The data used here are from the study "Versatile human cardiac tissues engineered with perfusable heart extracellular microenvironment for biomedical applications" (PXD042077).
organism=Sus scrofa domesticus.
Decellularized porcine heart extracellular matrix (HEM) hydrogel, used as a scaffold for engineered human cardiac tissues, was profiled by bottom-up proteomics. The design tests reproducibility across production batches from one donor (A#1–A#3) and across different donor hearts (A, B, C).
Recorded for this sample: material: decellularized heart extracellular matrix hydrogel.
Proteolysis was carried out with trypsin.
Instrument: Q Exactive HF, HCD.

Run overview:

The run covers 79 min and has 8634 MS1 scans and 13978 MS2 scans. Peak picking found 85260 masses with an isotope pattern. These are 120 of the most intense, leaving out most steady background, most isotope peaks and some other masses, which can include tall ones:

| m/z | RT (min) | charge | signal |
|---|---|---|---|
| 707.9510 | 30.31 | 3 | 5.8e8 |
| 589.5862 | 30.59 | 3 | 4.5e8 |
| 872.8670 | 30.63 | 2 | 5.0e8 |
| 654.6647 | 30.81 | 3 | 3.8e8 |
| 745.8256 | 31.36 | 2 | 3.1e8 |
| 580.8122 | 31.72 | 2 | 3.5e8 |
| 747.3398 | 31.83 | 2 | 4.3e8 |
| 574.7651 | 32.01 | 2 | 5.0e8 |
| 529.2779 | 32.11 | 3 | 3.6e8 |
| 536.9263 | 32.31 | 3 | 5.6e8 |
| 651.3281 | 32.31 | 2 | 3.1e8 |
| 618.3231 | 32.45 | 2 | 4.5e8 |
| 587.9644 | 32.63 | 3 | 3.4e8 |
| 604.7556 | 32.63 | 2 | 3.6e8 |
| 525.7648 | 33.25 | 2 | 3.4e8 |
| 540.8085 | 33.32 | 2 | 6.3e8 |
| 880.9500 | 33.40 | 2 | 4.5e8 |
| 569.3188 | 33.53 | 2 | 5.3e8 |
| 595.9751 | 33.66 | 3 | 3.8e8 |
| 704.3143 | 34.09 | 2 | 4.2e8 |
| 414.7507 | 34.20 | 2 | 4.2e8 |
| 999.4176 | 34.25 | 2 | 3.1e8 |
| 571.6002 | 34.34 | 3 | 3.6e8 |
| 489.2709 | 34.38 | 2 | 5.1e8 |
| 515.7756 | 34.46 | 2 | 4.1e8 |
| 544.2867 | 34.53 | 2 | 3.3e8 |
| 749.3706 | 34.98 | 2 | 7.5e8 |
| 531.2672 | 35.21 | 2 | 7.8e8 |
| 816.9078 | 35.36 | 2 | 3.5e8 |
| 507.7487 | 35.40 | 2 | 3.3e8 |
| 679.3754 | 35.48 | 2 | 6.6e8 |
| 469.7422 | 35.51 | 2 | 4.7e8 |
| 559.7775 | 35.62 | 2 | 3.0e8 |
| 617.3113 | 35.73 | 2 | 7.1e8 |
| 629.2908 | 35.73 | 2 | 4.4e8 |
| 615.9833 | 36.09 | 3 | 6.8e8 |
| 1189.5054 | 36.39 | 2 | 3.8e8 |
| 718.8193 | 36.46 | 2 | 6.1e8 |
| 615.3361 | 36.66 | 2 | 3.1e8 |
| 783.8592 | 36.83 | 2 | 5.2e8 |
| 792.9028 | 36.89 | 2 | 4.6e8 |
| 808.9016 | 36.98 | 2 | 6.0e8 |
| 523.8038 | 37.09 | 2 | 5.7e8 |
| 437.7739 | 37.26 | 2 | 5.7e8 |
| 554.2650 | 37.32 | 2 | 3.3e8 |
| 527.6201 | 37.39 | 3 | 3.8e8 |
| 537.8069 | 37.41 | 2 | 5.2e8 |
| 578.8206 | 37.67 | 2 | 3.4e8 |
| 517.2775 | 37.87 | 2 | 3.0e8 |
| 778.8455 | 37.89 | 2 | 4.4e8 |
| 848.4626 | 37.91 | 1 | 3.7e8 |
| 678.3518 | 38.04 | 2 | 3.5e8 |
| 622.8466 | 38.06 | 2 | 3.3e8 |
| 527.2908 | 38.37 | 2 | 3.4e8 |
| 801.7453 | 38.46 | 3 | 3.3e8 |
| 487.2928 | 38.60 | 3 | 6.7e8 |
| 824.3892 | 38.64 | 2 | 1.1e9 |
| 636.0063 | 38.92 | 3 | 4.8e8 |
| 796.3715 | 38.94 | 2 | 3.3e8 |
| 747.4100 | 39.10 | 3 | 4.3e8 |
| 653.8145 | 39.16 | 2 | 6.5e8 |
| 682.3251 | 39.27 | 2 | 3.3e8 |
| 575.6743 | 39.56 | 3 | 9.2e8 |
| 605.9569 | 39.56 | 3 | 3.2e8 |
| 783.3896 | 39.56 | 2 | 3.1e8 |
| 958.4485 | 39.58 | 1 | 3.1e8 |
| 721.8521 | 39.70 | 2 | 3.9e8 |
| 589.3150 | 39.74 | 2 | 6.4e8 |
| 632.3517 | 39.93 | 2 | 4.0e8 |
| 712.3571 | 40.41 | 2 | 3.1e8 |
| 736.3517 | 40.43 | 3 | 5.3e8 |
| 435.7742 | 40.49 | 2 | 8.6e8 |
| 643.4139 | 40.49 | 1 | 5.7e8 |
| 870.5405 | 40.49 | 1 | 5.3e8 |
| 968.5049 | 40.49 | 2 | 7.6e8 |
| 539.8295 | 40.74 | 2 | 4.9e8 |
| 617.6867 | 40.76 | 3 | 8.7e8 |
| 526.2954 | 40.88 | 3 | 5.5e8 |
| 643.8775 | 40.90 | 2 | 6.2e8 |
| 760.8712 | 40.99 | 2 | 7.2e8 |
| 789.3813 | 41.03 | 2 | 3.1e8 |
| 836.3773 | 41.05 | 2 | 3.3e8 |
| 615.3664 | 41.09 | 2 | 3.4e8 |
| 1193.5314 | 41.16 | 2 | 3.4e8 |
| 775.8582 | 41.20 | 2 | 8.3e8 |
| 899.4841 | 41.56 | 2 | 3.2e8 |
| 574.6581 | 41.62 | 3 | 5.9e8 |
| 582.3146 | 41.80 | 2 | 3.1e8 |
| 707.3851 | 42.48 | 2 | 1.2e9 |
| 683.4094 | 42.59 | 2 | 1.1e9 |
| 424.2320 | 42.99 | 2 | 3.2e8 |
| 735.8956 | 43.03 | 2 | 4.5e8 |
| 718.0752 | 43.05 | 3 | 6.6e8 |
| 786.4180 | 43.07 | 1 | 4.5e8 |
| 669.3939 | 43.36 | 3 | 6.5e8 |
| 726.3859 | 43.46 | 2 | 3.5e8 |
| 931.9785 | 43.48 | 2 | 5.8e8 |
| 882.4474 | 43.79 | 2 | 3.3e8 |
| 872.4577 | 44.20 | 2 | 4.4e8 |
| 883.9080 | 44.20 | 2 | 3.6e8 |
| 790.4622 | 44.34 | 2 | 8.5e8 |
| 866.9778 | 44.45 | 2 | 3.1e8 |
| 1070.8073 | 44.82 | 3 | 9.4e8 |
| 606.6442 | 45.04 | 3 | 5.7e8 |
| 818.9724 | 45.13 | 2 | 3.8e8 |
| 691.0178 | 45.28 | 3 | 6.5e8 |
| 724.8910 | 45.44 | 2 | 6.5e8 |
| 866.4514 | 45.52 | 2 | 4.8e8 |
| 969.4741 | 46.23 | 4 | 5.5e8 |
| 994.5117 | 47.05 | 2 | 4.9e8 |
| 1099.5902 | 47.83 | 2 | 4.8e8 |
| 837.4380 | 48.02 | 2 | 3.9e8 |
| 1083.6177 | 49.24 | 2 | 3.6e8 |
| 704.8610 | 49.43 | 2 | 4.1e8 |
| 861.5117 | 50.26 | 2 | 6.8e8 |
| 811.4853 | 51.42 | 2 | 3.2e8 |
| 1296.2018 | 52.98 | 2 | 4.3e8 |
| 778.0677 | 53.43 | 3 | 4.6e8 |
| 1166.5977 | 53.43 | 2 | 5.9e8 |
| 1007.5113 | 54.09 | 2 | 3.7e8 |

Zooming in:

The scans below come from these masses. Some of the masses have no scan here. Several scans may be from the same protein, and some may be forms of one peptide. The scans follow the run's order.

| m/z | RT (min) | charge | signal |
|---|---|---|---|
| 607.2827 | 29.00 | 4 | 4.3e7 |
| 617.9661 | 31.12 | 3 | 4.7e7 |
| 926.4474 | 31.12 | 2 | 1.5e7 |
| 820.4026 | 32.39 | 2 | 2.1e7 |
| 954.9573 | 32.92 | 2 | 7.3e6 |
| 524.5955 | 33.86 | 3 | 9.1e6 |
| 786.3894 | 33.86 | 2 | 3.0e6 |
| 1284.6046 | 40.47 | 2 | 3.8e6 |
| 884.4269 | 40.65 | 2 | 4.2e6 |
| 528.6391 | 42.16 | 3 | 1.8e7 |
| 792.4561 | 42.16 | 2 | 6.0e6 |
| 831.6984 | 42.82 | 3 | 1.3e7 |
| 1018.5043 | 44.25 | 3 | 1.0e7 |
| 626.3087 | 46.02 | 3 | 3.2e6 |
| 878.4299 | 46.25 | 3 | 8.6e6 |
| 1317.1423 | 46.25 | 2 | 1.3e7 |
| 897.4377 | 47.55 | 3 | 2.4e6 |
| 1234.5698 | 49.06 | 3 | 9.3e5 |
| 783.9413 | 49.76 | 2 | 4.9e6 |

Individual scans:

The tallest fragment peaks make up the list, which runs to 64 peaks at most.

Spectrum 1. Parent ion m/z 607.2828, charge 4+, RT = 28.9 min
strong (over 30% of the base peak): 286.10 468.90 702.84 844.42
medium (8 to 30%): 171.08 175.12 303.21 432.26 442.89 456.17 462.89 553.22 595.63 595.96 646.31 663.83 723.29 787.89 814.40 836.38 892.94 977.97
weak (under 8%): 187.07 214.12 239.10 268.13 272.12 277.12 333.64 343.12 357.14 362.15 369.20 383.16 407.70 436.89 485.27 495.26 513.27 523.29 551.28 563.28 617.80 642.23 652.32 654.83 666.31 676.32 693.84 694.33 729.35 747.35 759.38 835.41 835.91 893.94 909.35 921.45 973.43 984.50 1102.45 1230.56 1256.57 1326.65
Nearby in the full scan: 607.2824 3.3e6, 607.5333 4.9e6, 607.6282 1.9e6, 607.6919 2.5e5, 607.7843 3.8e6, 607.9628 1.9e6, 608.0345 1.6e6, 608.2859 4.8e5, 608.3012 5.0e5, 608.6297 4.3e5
Peak labels: none made
Interpretation: unknown

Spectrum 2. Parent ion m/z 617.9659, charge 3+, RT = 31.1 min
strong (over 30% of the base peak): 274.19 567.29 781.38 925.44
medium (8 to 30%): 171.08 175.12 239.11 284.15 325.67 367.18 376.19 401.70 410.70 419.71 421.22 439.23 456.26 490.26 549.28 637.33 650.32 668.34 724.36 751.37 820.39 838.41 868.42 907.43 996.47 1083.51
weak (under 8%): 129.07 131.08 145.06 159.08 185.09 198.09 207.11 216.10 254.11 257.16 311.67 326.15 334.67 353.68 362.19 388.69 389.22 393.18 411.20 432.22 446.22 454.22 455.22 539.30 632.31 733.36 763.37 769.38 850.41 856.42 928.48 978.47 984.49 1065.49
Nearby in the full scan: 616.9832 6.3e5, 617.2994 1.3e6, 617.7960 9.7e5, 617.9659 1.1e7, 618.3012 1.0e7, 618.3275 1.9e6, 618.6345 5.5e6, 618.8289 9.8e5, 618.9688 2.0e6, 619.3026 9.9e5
Peak labels:
y(1)	175.12
y(2)	274.19
y(4)	490.26
y(5)	637.33
y(6)	724.36
y(7)	781.38
y(8)	868.42
y(9)	925.44
y(10)	996.47
y(11)	1083.51
b(2)	239.11
b(3)	326.15
b(4)	439.23
b(5)	567.29
b(5)^2	284.15
b(6)	668.34
b(6)^2	334.67
b(7)	769.38
b(8)	856.42
y(2)-NH3	257.16
y(6)-H2O^2	353.68
y(7)-H2O	763.37
y(8)-H2O	850.41
y(9)-H2O	907.43
y(9)-H2O^2	454.22
y(10)-H2O	978.47
y(11)-H2O	1065.49
b(4)-H2O	421.22
b(5)-H2O	549.28
b(6)-H2O	650.32
b(6)-H2O^2	325.67
b(7)-H2O	751.37
b(7)-H2O^2	376.19
b(8)-H2O	838.41
b(8)-H2O^2	419.71
b(9)-H2O^2	455.22
a(5)	539.30
internal AG	129.07
internal SA-CO	131.08
internal GS	145.06
internal SA	159.08
internal SAG-H2O	198.09
internal SAG	216.10
Interpretation: HTSLQTTSAGSGSFTDVR - 99%
From: Fibronectin (FN1, A0A8D1VDG8)

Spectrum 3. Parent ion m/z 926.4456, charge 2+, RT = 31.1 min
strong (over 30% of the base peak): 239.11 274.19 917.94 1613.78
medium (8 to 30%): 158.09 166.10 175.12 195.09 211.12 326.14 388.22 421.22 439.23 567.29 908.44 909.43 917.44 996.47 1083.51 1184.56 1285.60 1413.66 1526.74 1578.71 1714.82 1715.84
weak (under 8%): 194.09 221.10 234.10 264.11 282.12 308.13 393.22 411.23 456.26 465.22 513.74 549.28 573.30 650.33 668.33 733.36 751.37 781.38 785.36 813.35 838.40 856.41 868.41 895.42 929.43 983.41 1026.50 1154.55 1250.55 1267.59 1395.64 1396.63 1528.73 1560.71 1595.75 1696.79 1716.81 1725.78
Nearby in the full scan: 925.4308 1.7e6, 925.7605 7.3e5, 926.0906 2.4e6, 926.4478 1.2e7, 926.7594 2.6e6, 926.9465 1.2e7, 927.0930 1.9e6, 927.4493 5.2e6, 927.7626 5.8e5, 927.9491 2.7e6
Same neutral mass as scan 2, at another charge and at about the same time. Shared peaks include that scan's b(6), b(8), y(1), y(2), y(7), y(8), y(10) and y(11).
Peak labels:
y(1)	175.12
y(2)	274.19
y(7)	781.38
y(8)	868.41
y(10)	996.47
y(11)	1083.51
y(12)	1184.56
y(13)	1285.60
y(14)	1413.66
y(15)	1526.74
y(16)	1613.78
y(17)	1714.82
b(2)	239.11
b(3)	326.14
b(4)	439.23
b(5)	567.29
b(6)	668.33
b(8)	856.41
b(16)	1578.71
y(1)-NH3	158.09
y(13)-H2O	1267.59
y(14)-H2O	1395.64
y(14)-NH3	1396.63
y(16)-H2O	1595.75
b(2)-H2O	221.10
b(3)-H2O	308.13
b(4)-H2O	421.22
b(5)-H2O	549.28
b(6)-H2O	650.33
b(7)-H2O	751.37
b(8)-H2O	838.40
b(9)-H2O	909.43
a(2)	211.12
a(4)	411.23
precursor-H2O^2	917.44
precursor-NH3^2	917.94
y(17) M+1	1715.84
Interpretation: HTSLQTTSAGSGSFTDVR - 99%
From: Fibronectin (FN1, A0A8D1VDG8)

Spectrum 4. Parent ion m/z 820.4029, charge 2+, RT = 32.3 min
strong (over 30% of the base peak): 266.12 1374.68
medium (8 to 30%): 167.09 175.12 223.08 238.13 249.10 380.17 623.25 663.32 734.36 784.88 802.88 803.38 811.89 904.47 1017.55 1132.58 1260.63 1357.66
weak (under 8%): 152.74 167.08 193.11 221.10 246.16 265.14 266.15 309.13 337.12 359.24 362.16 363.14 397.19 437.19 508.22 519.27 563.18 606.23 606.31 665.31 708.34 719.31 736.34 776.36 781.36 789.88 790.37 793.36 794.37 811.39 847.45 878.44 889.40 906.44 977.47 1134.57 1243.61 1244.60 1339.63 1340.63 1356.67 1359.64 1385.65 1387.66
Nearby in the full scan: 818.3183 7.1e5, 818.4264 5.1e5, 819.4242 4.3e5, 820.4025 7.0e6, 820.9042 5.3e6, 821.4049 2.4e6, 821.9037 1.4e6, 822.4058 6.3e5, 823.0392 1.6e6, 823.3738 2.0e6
Peak labels:
y(1)	175.12
y(2)	246.16
y(3)	359.24
y(4)	519.27
y(6)	663.32
y(7)	734.36
y(8)	847.45
y(9)	904.47
y(10)	1017.55
y(11)	1132.58
y(12)	1260.63
y(13)	1374.68
y(14)^2	784.88
b(2)	266.12
b(3)	380.17
b(4)	508.22
b(5)	623.25
b(6)	736.34
b(7)	793.36
b(8)	906.44
y(12)-NH3	1243.61
y(13)-H2O	1356.67
y(13)-NH3	1357.66
y(14)-NH3^2	776.36
b(3)-H2O	362.16
b(3)-NH3	363.14
b(5)-NH3	606.23
b(6)-NH3	719.31
a(2)	238.13
a(6)	708.34
precursor-H2O^2	811.39
precursor-NH3^2	811.89
internal H(+57.02)N	309.13
internal H(+57.02)NQ	437.19
Interpretation: AH(+57.02)NQDLGLAGSC(+57.02)LAR - 70%
From: Collagen type IV alpha 2 chain (COL4A2, A0A8D1VPA3), if the peptide is right

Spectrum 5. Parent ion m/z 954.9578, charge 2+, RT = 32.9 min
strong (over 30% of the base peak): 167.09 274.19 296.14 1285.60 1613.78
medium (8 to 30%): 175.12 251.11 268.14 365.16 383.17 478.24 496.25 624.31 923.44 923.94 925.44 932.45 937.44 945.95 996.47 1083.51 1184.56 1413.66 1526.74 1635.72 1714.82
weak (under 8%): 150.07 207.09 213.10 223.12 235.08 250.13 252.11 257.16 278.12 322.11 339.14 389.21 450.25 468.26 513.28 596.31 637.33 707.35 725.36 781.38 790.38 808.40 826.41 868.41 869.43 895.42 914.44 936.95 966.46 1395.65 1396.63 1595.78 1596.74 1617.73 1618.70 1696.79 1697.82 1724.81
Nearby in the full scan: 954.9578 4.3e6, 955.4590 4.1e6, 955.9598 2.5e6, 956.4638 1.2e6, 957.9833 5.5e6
Peak labels:
y(1)	175.12
y(2)	274.19
y(3)	389.21
y(5)	637.33
y(7)	781.38
y(8)	868.41
y(9)	925.44
y(10)	996.47
y(11)	1083.51
y(12)	1184.56
y(13)	1285.60
y(14)	1413.66
y(15)	1526.74
y(16)	1613.78
y(17)	1714.82
b(2)	296.14
b(3)	383.17
b(4)	496.25
b(5)	624.31
b(6)	725.36
b(7)	826.41
b(16)	1635.72
y(2)-NH3	257.16
y(14)-H2O	1395.65
y(14)-NH3	1396.63
y(16)-H2O	1595.78
y(16)-NH3	1596.74
b(2)-H2O	278.12
b(3)-H2O	365.16
b(4)-H2O	478.24
b(7)-H2O	808.40
b(8)-H2O	895.42
b(9)-H2O	966.46
b(16)-NH3	1618.70
a(1)	167.09
a(2)	268.14
a(4)	468.26
a(5)	596.31
precursor-H2O^2	945.95
Interpretation: (+57.02)-HTSLQTTSAGSGSFTDVR - 50% or H(+57.02)TSLQTTSAGSGSFTDVR - 40%
From: Fibronectin (FN1, A0A8D1VDG8)

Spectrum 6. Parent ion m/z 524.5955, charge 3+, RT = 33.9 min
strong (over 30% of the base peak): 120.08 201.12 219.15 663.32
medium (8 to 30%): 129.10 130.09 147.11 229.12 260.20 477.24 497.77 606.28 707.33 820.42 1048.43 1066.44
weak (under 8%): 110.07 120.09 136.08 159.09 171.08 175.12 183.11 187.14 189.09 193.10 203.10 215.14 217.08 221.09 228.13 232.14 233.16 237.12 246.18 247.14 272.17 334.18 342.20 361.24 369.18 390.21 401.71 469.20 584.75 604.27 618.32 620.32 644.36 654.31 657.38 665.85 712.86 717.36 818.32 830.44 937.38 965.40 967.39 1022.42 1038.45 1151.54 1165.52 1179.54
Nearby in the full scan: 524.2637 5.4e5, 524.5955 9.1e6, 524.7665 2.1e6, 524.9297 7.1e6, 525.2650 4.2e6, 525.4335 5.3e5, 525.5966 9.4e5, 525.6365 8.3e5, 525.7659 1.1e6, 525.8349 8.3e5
Peak labels:
y(1)	147.11
y(2)	260.20
y(3)	361.24
y(8)^2	497.77
y(11)^2	663.32
y(12)^2	712.86
b(2)	247.14
y(1)-H2O	129.10
y(1)-NH3	130.09
y(11)-H2O^2	654.31
a(2)	219.15
internal TL-CO	187.14
internal SE-CO	189.09
internal TL	215.14
internal SE	217.08
F immonium	120.08
Interpretation: FVSEDDRNTFTLK - 99%
From: Heat shock 70 kDa protein 4 (HSPA4, A0A8D1Y8A4)
Further peaks fit a co-eluting peptide: DILTESAGSR [z=2] - y(1) 175.12, b(2) 229.12, b(3) 342.20, y(4) 390.21, y(5) 477.24, y(6) 606.28, y(7) 707.33, y(8) 820.42

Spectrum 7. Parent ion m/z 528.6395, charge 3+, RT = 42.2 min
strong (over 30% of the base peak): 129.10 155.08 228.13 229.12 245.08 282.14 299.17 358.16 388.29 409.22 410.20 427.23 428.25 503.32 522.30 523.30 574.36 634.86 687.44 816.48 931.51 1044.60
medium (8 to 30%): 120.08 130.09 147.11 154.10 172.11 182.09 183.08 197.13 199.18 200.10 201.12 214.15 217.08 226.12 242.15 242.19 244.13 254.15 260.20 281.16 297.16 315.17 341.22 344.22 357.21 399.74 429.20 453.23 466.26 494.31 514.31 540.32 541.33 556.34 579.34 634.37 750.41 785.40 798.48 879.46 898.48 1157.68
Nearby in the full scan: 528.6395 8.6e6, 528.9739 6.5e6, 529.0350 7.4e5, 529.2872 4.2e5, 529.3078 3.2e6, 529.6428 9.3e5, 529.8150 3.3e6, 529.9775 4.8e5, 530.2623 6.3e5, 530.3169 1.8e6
Peak labels:
y(1)	147.11
y(2)	260.20
y(3)	388.29
y(4)	503.32
y(5)	574.36
y(6)	687.44
y(6)^2	344.22
y(7)	816.48
y(8)	931.51
y(8)^2	466.26
y(9)	1044.60
y(10)	1157.68
y(10)^2	579.34
b(2)	200.10
b(3)	299.17
b(4)	427.23
b(5)	540.32
y(1)-H2O	129.10
y(1)-NH3	130.09
y(2)-H2O	242.19
y(5)-H2O	556.34
y(7)-H2O	798.48
y(7)-H2O^2	399.74
y(11)-H2O^2	634.37
y(11)-NH3^2	634.86
b(2)-H2O	182.09
b(2)-NH3	183.08
b(3)-H2O	281.16
b(3)-NH3	282.14
b(4)-H2O	409.22
b(5)-H2O	522.30
b(7)-H2O	750.41
b(8)-H2O	879.46
a(2)	172.11
internal LD-CO	201.12
internal QI-CO	214.15
internal DE-CO	217.08
internal VQ	228.13
internal LD	229.12
internal QI	242.15
internal DK	244.13
internal DE	245.08
internal ADK	315.17
internal VQI	341.22
internal DKL	357.21
internal LDE	358.16
internal LADK	428.25
internal DELA	429.20
Interpretation: QAVQILDELADKLK - 99%
From: Endophilin-A2 (A0A8D0Z3F9)

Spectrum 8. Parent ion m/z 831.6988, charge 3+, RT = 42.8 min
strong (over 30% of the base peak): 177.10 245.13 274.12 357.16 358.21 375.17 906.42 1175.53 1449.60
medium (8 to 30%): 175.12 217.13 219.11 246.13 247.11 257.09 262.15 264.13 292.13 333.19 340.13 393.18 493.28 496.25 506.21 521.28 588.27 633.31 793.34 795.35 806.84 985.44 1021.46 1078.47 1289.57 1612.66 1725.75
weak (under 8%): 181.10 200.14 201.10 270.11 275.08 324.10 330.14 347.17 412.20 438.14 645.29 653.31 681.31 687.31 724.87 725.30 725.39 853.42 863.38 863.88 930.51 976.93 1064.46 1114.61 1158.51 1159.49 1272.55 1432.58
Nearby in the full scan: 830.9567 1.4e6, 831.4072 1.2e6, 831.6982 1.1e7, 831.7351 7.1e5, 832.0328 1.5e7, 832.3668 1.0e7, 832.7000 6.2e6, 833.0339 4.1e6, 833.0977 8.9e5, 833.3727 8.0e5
Peak labels:
y(1)	175.12
y(2)	262.15
y(3)	333.19
y(4)	496.25
y(5)	633.31
y(6)	793.34
y(7)	906.42
y(8)	1021.46
y(9)	1078.47
y(10)	1175.53
y(10)^2	588.27
y(11)	1289.57
y(11)^2	645.29
y(12)	1449.60
y(13)	1612.66
y(13)^2	806.84
y(14)	1725.75
y(14)^2	863.38
y(16)^2	985.44
b(2)	292.13
b(3)	393.18
y(10)-NH3	1158.51
y(11)-NH3	1272.55
y(12)-NH3	1432.58
y(16)-NH3^2	976.93
b(2)-H2O	274.12
b(3)-H2O	375.17
b(4)-H2O	506.21
a(1)	177.10
a(2)	264.13
internal PF-CO	217.13
internal PF	245.13
internal PGD	270.11
internal C(+57.02)N	275.08
internal YC(+57.02)	324.10
internal PFL	358.21
internal YC(+57.02)N	438.14
internal PFLY	521.28
internal PFLYC(+57.02)	681.31
internal PFLYC(+57.02)N	795.35
y(14)^2 M+1	863.88
Interpretation: (+57.02)-FSTMPFLYC(+57.02)NPGDIC(+57.02)HYASR - 70%
From: Collagen type IV alpha 2 chain (COL4A2, A0A8D1VPA3), if the peptide is right

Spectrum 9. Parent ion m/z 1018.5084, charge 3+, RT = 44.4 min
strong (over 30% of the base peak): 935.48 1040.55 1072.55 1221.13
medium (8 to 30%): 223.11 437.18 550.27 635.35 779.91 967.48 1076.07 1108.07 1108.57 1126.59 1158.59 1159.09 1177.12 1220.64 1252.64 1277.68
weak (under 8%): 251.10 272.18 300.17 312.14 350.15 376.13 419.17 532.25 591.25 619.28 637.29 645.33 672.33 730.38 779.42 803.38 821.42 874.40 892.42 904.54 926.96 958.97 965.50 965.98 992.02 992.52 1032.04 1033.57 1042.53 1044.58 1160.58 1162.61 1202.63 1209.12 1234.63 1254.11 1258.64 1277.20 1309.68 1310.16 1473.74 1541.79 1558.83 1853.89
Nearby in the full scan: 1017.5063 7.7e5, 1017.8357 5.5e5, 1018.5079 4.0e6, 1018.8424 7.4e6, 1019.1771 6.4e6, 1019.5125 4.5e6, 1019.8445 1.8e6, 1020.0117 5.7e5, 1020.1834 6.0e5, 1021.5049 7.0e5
Peak labels:
y(5)	635.35
y(7)	904.54
y(8)	1033.57
y(9)	1162.61
y(13)	1558.83
y(13)^2	779.91
y(16)^2	967.48
y(18)^2	1072.55
y(19)^2	1108.07
y(20)^2	1158.59
y(21)^2	1209.12
y(22)^2	1252.64
b(2)	251.10
b(3)	437.18
b(4)	550.27
b(5)	637.29
b(22)^2	1258.64
y(13)-NH3	1541.79
y(16)-CH4SO^2	935.48
y(16)-NH3^2	958.97
y(18)-CH4SO^2	1040.55
y(19)-CH4SO^2	1076.07
y(20)-CH4SO^2	1126.59
y(21)-CH4SO^2	1177.12
y(22)-CH4SO^2	1220.64
b(3)-H2O	419.17
b(4)-H2O	532.25
b(5)-H2O	619.28
b(8)-H2O	892.42
a(2)	223.11
internal PM(+15.99)M	376.13
y(19)^2 M+1	1108.57
y(20)^2 M+1	1159.09
y(22)-CH4SO^2 M+1	1221.13
Interpretation: SYWLSTTAPLPM(+15.99)MPVAEEEIRPYISR - 55% or SYWLSTTAPLPMM(+15.99)PVAEEEIRPYISR - 45%
From: Collagen type IV alpha 2 chain (COL4A2, A0A8D1VPA3)

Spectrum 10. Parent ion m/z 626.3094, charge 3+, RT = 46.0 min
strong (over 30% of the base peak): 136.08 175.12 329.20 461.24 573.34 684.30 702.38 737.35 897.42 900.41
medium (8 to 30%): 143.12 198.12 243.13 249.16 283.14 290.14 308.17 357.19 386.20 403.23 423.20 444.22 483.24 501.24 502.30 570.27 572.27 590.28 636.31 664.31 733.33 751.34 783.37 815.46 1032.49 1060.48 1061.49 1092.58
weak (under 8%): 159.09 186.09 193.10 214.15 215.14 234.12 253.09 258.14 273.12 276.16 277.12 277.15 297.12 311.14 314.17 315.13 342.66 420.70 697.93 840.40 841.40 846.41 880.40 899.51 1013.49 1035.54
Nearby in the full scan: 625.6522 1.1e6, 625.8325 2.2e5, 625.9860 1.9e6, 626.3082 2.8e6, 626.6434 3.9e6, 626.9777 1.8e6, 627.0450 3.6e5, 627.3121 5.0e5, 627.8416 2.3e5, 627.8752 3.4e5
Peak labels:
y(2)	276.16
y(4)	461.24
y(5)	590.28
y(6)	737.35
y(7)	900.41
y(8)	1013.49
b(2)	357.19
b(3)	444.22
b(4)	501.24
b(5)	664.31
b(6)	751.34
y(2)-H2O	258.14
y(3)-H2O	386.20
y(5)-H2O	572.27
b(4)-H2O	483.24
b(6)-H2O	733.33
b(7)-H2O	846.41
a(1)	143.12
a(2)	329.20
a(5)	636.31
internal GQ	186.09
internal FE	277.12
internal YF-CO	283.14
internal EGQ-H2O	297.12
internal YF	311.14
internal EGQ	315.13
Y immonium	136.08
W immonium	159.09
Interpretation: (+57.02)-LWSGYSLLYFEGQEK - 75%
From: Collagen type IV alpha 2 chain (COL4A2, A0A8D1VPA3), if the peptide is right

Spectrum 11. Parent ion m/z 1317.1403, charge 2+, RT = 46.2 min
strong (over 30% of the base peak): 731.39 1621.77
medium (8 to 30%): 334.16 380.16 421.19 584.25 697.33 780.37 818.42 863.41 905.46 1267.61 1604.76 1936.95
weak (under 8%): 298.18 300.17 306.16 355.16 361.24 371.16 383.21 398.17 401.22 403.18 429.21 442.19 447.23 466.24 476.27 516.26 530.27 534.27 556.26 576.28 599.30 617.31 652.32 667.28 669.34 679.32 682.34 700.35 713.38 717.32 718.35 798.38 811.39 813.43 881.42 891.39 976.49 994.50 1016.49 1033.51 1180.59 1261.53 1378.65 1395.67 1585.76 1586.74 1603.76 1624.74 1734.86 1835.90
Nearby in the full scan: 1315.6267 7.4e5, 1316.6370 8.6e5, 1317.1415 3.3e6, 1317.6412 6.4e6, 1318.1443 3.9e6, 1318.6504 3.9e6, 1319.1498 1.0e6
Peak labels:
y(3)	361.24
y(4)	476.27
y(7)	731.39
y(8)	818.42
y(9)	905.46
y(10)	1033.51
y(11)	1180.59
y(12)	1267.61
y(13)	1395.67
y(15)	1621.77
y(15)^2	811.39
y(16)	1734.86
y(17)	1835.90
y(18)	1936.95
b(3)	398.17
b(4)	584.25
b(5)	697.33
b(6)	798.38
y(6)-NH3	617.31
y(7)-H2O	713.38
y(10)-NH3	1016.49
y(13)-NH3	1378.65
y(15)-H2O	1603.76
b(3)-H2O	380.16
b(5)-H2O	679.32
b(6)-H2O	780.37
b(7)-H2O	881.42
b(8)-H2O	994.50
a(4)	556.26
a(5)	669.34
internal WL	300.17
internal FW-CO	306.16
internal FW	334.16
internal PEQ	355.16
internal PSAD	371.16
internal SFW-H2O	403.18
internal SFW	421.19
internal PEQS	442.19
internal SFWL	534.27
internal PEQSFQ	717.32
y(15)-H2O M+1	1604.76
Interpretation: YSFWLTTIPEQSFQSSPSADTLK - 99%
From: Collagen type IV alpha 2 chain (COL4A2, A0A8D1VPA3)

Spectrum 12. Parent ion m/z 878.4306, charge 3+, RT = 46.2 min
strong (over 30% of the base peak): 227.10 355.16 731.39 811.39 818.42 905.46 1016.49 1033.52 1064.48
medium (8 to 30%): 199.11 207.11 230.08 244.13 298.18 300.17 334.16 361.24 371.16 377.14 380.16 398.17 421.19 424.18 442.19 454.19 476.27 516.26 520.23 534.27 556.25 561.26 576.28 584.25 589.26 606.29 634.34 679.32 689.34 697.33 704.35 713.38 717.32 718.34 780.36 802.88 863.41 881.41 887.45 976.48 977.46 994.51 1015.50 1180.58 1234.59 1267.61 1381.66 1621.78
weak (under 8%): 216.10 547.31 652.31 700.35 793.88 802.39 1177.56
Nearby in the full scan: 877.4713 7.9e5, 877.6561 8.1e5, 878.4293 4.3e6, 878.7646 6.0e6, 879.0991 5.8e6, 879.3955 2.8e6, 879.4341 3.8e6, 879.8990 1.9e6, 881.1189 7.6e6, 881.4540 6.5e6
The same neutral mass as scan 11, at another charge and at about the same time. Recurring here: scan 11's y(7), y(8), y(9), y(10), y(11), y(12), y(15) and y(15)^2.
Peak labels:
y(3)	361.24
y(4)	476.27
y(5)	547.31
y(6)	634.34
y(7)	731.39
y(8)	818.42
y(9)	905.46
y(10)	1033.52
y(11)	1180.58
y(12)	1267.61
y(15)	1621.78
y(15)^2	811.39
b(3)	398.17
b(4)	584.25
b(5)	697.33
y(7)-H2O	713.38
y(9)-H2O	887.45
y(10)-H2O	1015.50
y(10)-NH3	1016.49
y(13)-H2O^2	689.34
y(15)-H2O^2	802.39
b(3)-H2O	380.16
b(5)-H2O	679.32
b(7)-H2O	881.41
b(8)-H2O	994.51
a(4)	556.25
internal PE-CO	199.11
internal QS	216.10
internal PE	227.10
internal WL	300.17
internal FW	334.16
internal PEQ	355.16
internal PSAD	371.16
internal SFW	421.19
internal PEQS	442.19
internal SFWL	534.27
internal PEQSF	589.26
internal PEQSFQ	717.32
y(15)-H2O^2 M+1	802.88
Interpretation: YSFWLTTIPEQSFQSSPSADTLK - 99%
From: Collagen type IV alpha 2 chain (COL4A2, A0A8D1VPA3)

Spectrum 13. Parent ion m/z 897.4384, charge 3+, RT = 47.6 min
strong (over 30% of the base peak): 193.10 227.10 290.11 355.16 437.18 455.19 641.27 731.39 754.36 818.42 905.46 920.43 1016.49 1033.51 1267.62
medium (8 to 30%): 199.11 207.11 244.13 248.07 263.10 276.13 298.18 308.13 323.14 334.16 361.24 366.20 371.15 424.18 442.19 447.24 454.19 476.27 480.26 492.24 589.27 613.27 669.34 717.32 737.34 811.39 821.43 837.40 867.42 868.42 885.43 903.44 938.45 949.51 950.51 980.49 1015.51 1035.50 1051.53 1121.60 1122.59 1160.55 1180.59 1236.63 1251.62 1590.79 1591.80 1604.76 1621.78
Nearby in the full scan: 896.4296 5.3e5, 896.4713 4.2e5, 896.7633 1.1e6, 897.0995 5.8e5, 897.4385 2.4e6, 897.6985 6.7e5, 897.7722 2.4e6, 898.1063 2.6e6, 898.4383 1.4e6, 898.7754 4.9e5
Relative to scan 12, this peptide measures about 57.02 Da heavier. Shared peaks include scan 12's y(7), y(8), y(9), y(10), y(11), y(12), y(15) and y(15)^2. Shifted by that mass: that scan's b(3) to 455.19, b(4) to 641.27, b(5) to 754.36.
Peak labels:
y(3)	361.24
y(4)	476.27
y(7)	731.39
y(7)^2	366.20
y(8)	818.42
y(9)	905.46
y(10)	1033.51
y(11)	1180.59
y(12)	1267.62
y(15)	1621.78
y(15)^2	811.39
b(2)	308.13
b(3)	455.19
b(4)	641.27
b(5)	754.36
y(10)-H2O	1015.51
y(10)-NH3	1016.49
b(2)-H2O	290.11
b(3)-H2O	437.18
b(7)-H2O	938.45
b(8)-H2O	1051.53
a(1)	193.10
internal PE-CO	199.11
internal PE	227.10
internal FQ	276.13
internal FW	334.16
internal PEQ	355.16
internal PSAD	371.15
internal PEQS	442.19
internal FWL	447.24
internal PEQSFQ	717.32
Interpretation: (+57.02)-YSFWLTTIPEQSFQSSPSADTLK - 75%
From: Collagen type IV alpha 2 chain (COL4A2, A0A8D1VPA3), if the peptide is right

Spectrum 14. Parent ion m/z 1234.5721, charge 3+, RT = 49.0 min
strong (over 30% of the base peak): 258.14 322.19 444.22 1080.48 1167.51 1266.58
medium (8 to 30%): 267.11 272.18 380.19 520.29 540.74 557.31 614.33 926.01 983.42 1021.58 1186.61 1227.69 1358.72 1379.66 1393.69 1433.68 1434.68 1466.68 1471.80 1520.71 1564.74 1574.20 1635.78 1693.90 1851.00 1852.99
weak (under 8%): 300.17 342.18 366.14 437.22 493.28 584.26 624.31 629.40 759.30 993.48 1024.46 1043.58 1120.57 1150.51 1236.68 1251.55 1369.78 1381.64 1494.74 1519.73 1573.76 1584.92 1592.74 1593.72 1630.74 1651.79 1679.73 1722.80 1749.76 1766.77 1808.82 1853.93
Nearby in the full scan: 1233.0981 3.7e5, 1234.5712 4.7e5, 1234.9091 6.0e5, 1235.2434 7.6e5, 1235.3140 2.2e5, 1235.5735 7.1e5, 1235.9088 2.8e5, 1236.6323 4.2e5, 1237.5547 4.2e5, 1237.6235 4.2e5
Peak labels:
y(2)	322.19
y(3)	437.22
y(8)	983.42
y(9)	1080.48
y(9)^2	540.74
y(10)	1167.51
y(10)^2	584.26
y(11)	1266.58
y(12)	1379.66
y(13)	1466.68
y(15)	1651.79
y(32)^2	1722.80
b(2)	258.14
b(3)	444.22
b(4)	557.31
b(5)	614.33
b(13)	1564.74
b(14)	1635.78
y(10)-NH3	1150.51
b(8)-H2O	993.48
internal LW-CO	272.18
internal LW	300.17
Interpretation: (+57.02)-SLWIGYSFLMHTAAGDEGGGQSLVSPGSC(+57.02)LEDFR - 35%
From: Collagen type IV alpha 2 chain (COL4A2, A0A8D1VPA3), if the peptide is right

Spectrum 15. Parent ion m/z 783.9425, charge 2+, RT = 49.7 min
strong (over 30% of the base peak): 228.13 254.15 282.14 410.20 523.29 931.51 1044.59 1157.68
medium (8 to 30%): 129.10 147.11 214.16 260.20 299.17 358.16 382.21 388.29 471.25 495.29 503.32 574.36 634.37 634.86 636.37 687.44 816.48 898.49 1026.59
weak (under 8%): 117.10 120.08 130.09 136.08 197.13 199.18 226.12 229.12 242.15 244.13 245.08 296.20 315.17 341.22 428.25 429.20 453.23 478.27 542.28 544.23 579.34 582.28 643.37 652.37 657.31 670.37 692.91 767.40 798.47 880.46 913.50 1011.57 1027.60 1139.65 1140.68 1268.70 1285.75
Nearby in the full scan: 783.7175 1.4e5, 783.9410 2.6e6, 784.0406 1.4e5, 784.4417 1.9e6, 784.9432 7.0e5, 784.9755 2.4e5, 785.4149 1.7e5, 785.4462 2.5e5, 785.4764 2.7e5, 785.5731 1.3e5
Compared with scan 7, the neutral mass is about 17.03 Da lighter. Recurring here: scan 7's y(4), y(5), y(6), y(7), y(8), y(9), y(10) and y(10)^2. Shifted by that mass: that scan's b(3) to 282.14, b(4) to 410.20, b(5) to 523.29.
Peak labels:
y(1)	147.11
y(2)	260.20
y(3)	388.29
y(4)	503.32
y(5)	574.36
y(6)	687.44
y(7)	816.48
y(8)	931.51
y(9)	1044.59
y(10)	1157.68
y(10)^2	579.34
y(11)^2	643.37
y(12)^2	692.91
b(3)	282.14
b(4)	410.20
b(5)	523.29
b(6)	636.37
y(1)-H2O	129.10
y(1)-NH3	130.09
y(7)-H2O	798.47
y(8)-H2O	913.50
y(9)-H2O	1026.59
y(11)-NH3	1268.70
y(11)-H2O^2	634.37
y(11)-NH3^2	634.86
a(3)	254.15
a(4)	382.21
a(5)	495.29
internal QI-CO	214.16
internal VQ	228.13
internal LD	229.12
internal QI	242.15
internal DK	244.13
internal DE	245.08
internal AVQ	299.17
internal ADK	315.17
internal VQI	341.22
internal LDE	358.16
internal LADK	428.25
internal DELA	429.20
internal ILDE	471.25
Interpretation: (-17.03)-QAVQILDELADKLK - 99%
From: Endophilin-A2 (A0A8D0Z3F9)

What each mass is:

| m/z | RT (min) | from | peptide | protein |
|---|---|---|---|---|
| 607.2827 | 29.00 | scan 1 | unassigned | - |
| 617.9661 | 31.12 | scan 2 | HTSLQTTSAGSGSFTDVR | FN1 |
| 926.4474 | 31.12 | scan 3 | HTSLQTTSAGSGSFTDVR | FN1 |
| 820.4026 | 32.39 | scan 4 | AH(+57.02)NQDLGLAGSC(+57.02)LAR (uncertain) | COL4A2, if the peptide is right |
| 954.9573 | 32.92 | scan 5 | (+57.02)-HTSLQTTSAGSGSFTDVR (site uncertain) | FN1 |
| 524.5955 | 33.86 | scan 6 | FVSEDDRNTFTLK | HSPA4 |
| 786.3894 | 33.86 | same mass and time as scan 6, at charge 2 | FVSEDDRNTFTLK | HSPA4 |
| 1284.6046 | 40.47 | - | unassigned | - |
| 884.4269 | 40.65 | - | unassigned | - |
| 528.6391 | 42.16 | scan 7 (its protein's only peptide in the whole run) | QAVQILDELADKLK | Endophilin-A2 (A0A8D0Z3F9) (rests on one peptide) |
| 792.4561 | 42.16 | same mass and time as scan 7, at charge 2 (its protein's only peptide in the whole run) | QAVQILDELADKLK | Endophilin-A2 (A0A8D0Z3F9) (rests on one peptide) |
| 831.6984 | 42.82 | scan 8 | (+57.02)-FSTMPFLYC(+57.02)NPGDIC(+57.02)HYASR (uncertain) | COL4A2, if the peptide is right |
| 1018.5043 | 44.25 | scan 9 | SYWLSTTAPLPM(+15.99)MPVAEEEIRPYISR (site uncertain) | COL4A2 |
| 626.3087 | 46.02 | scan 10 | (+57.02)-LWSGYSLLYFEGQEK (uncertain) | COL4A2, if the peptide is right |
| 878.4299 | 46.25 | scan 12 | YSFWLTTIPEQSFQSSPSADTLK | COL4A2 |
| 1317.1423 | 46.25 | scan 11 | YSFWLTTIPEQSFQSSPSADTLK | COL4A2 |
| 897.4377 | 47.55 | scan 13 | (+57.02)-YSFWLTTIPEQSFQSSPSADTLK (uncertain) | COL4A2, if the peptide is right |
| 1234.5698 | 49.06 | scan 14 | (+57.02)-SLWIGYSFLMHTAAGDEGGGQSLVSPGSC(+57.02)LEDFR (only a guess) | COL4A2, if the peptide is right |
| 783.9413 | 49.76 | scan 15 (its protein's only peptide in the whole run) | (-17.03)-QAVQILDELADKLK | Endophilin-A2 (A0A8D0Z3F9) (rests on one peptide) |

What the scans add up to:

- Scans 9, 11 and 12: 2 peptides of Collagen type IV alpha 2 chain (COL4A2, A0A8D1VPA3). These scans cover residues 1717-1742 and 1825-1847 of its 1865 residues. Scans 4, 8, 10, 13 and 14 may belong here too.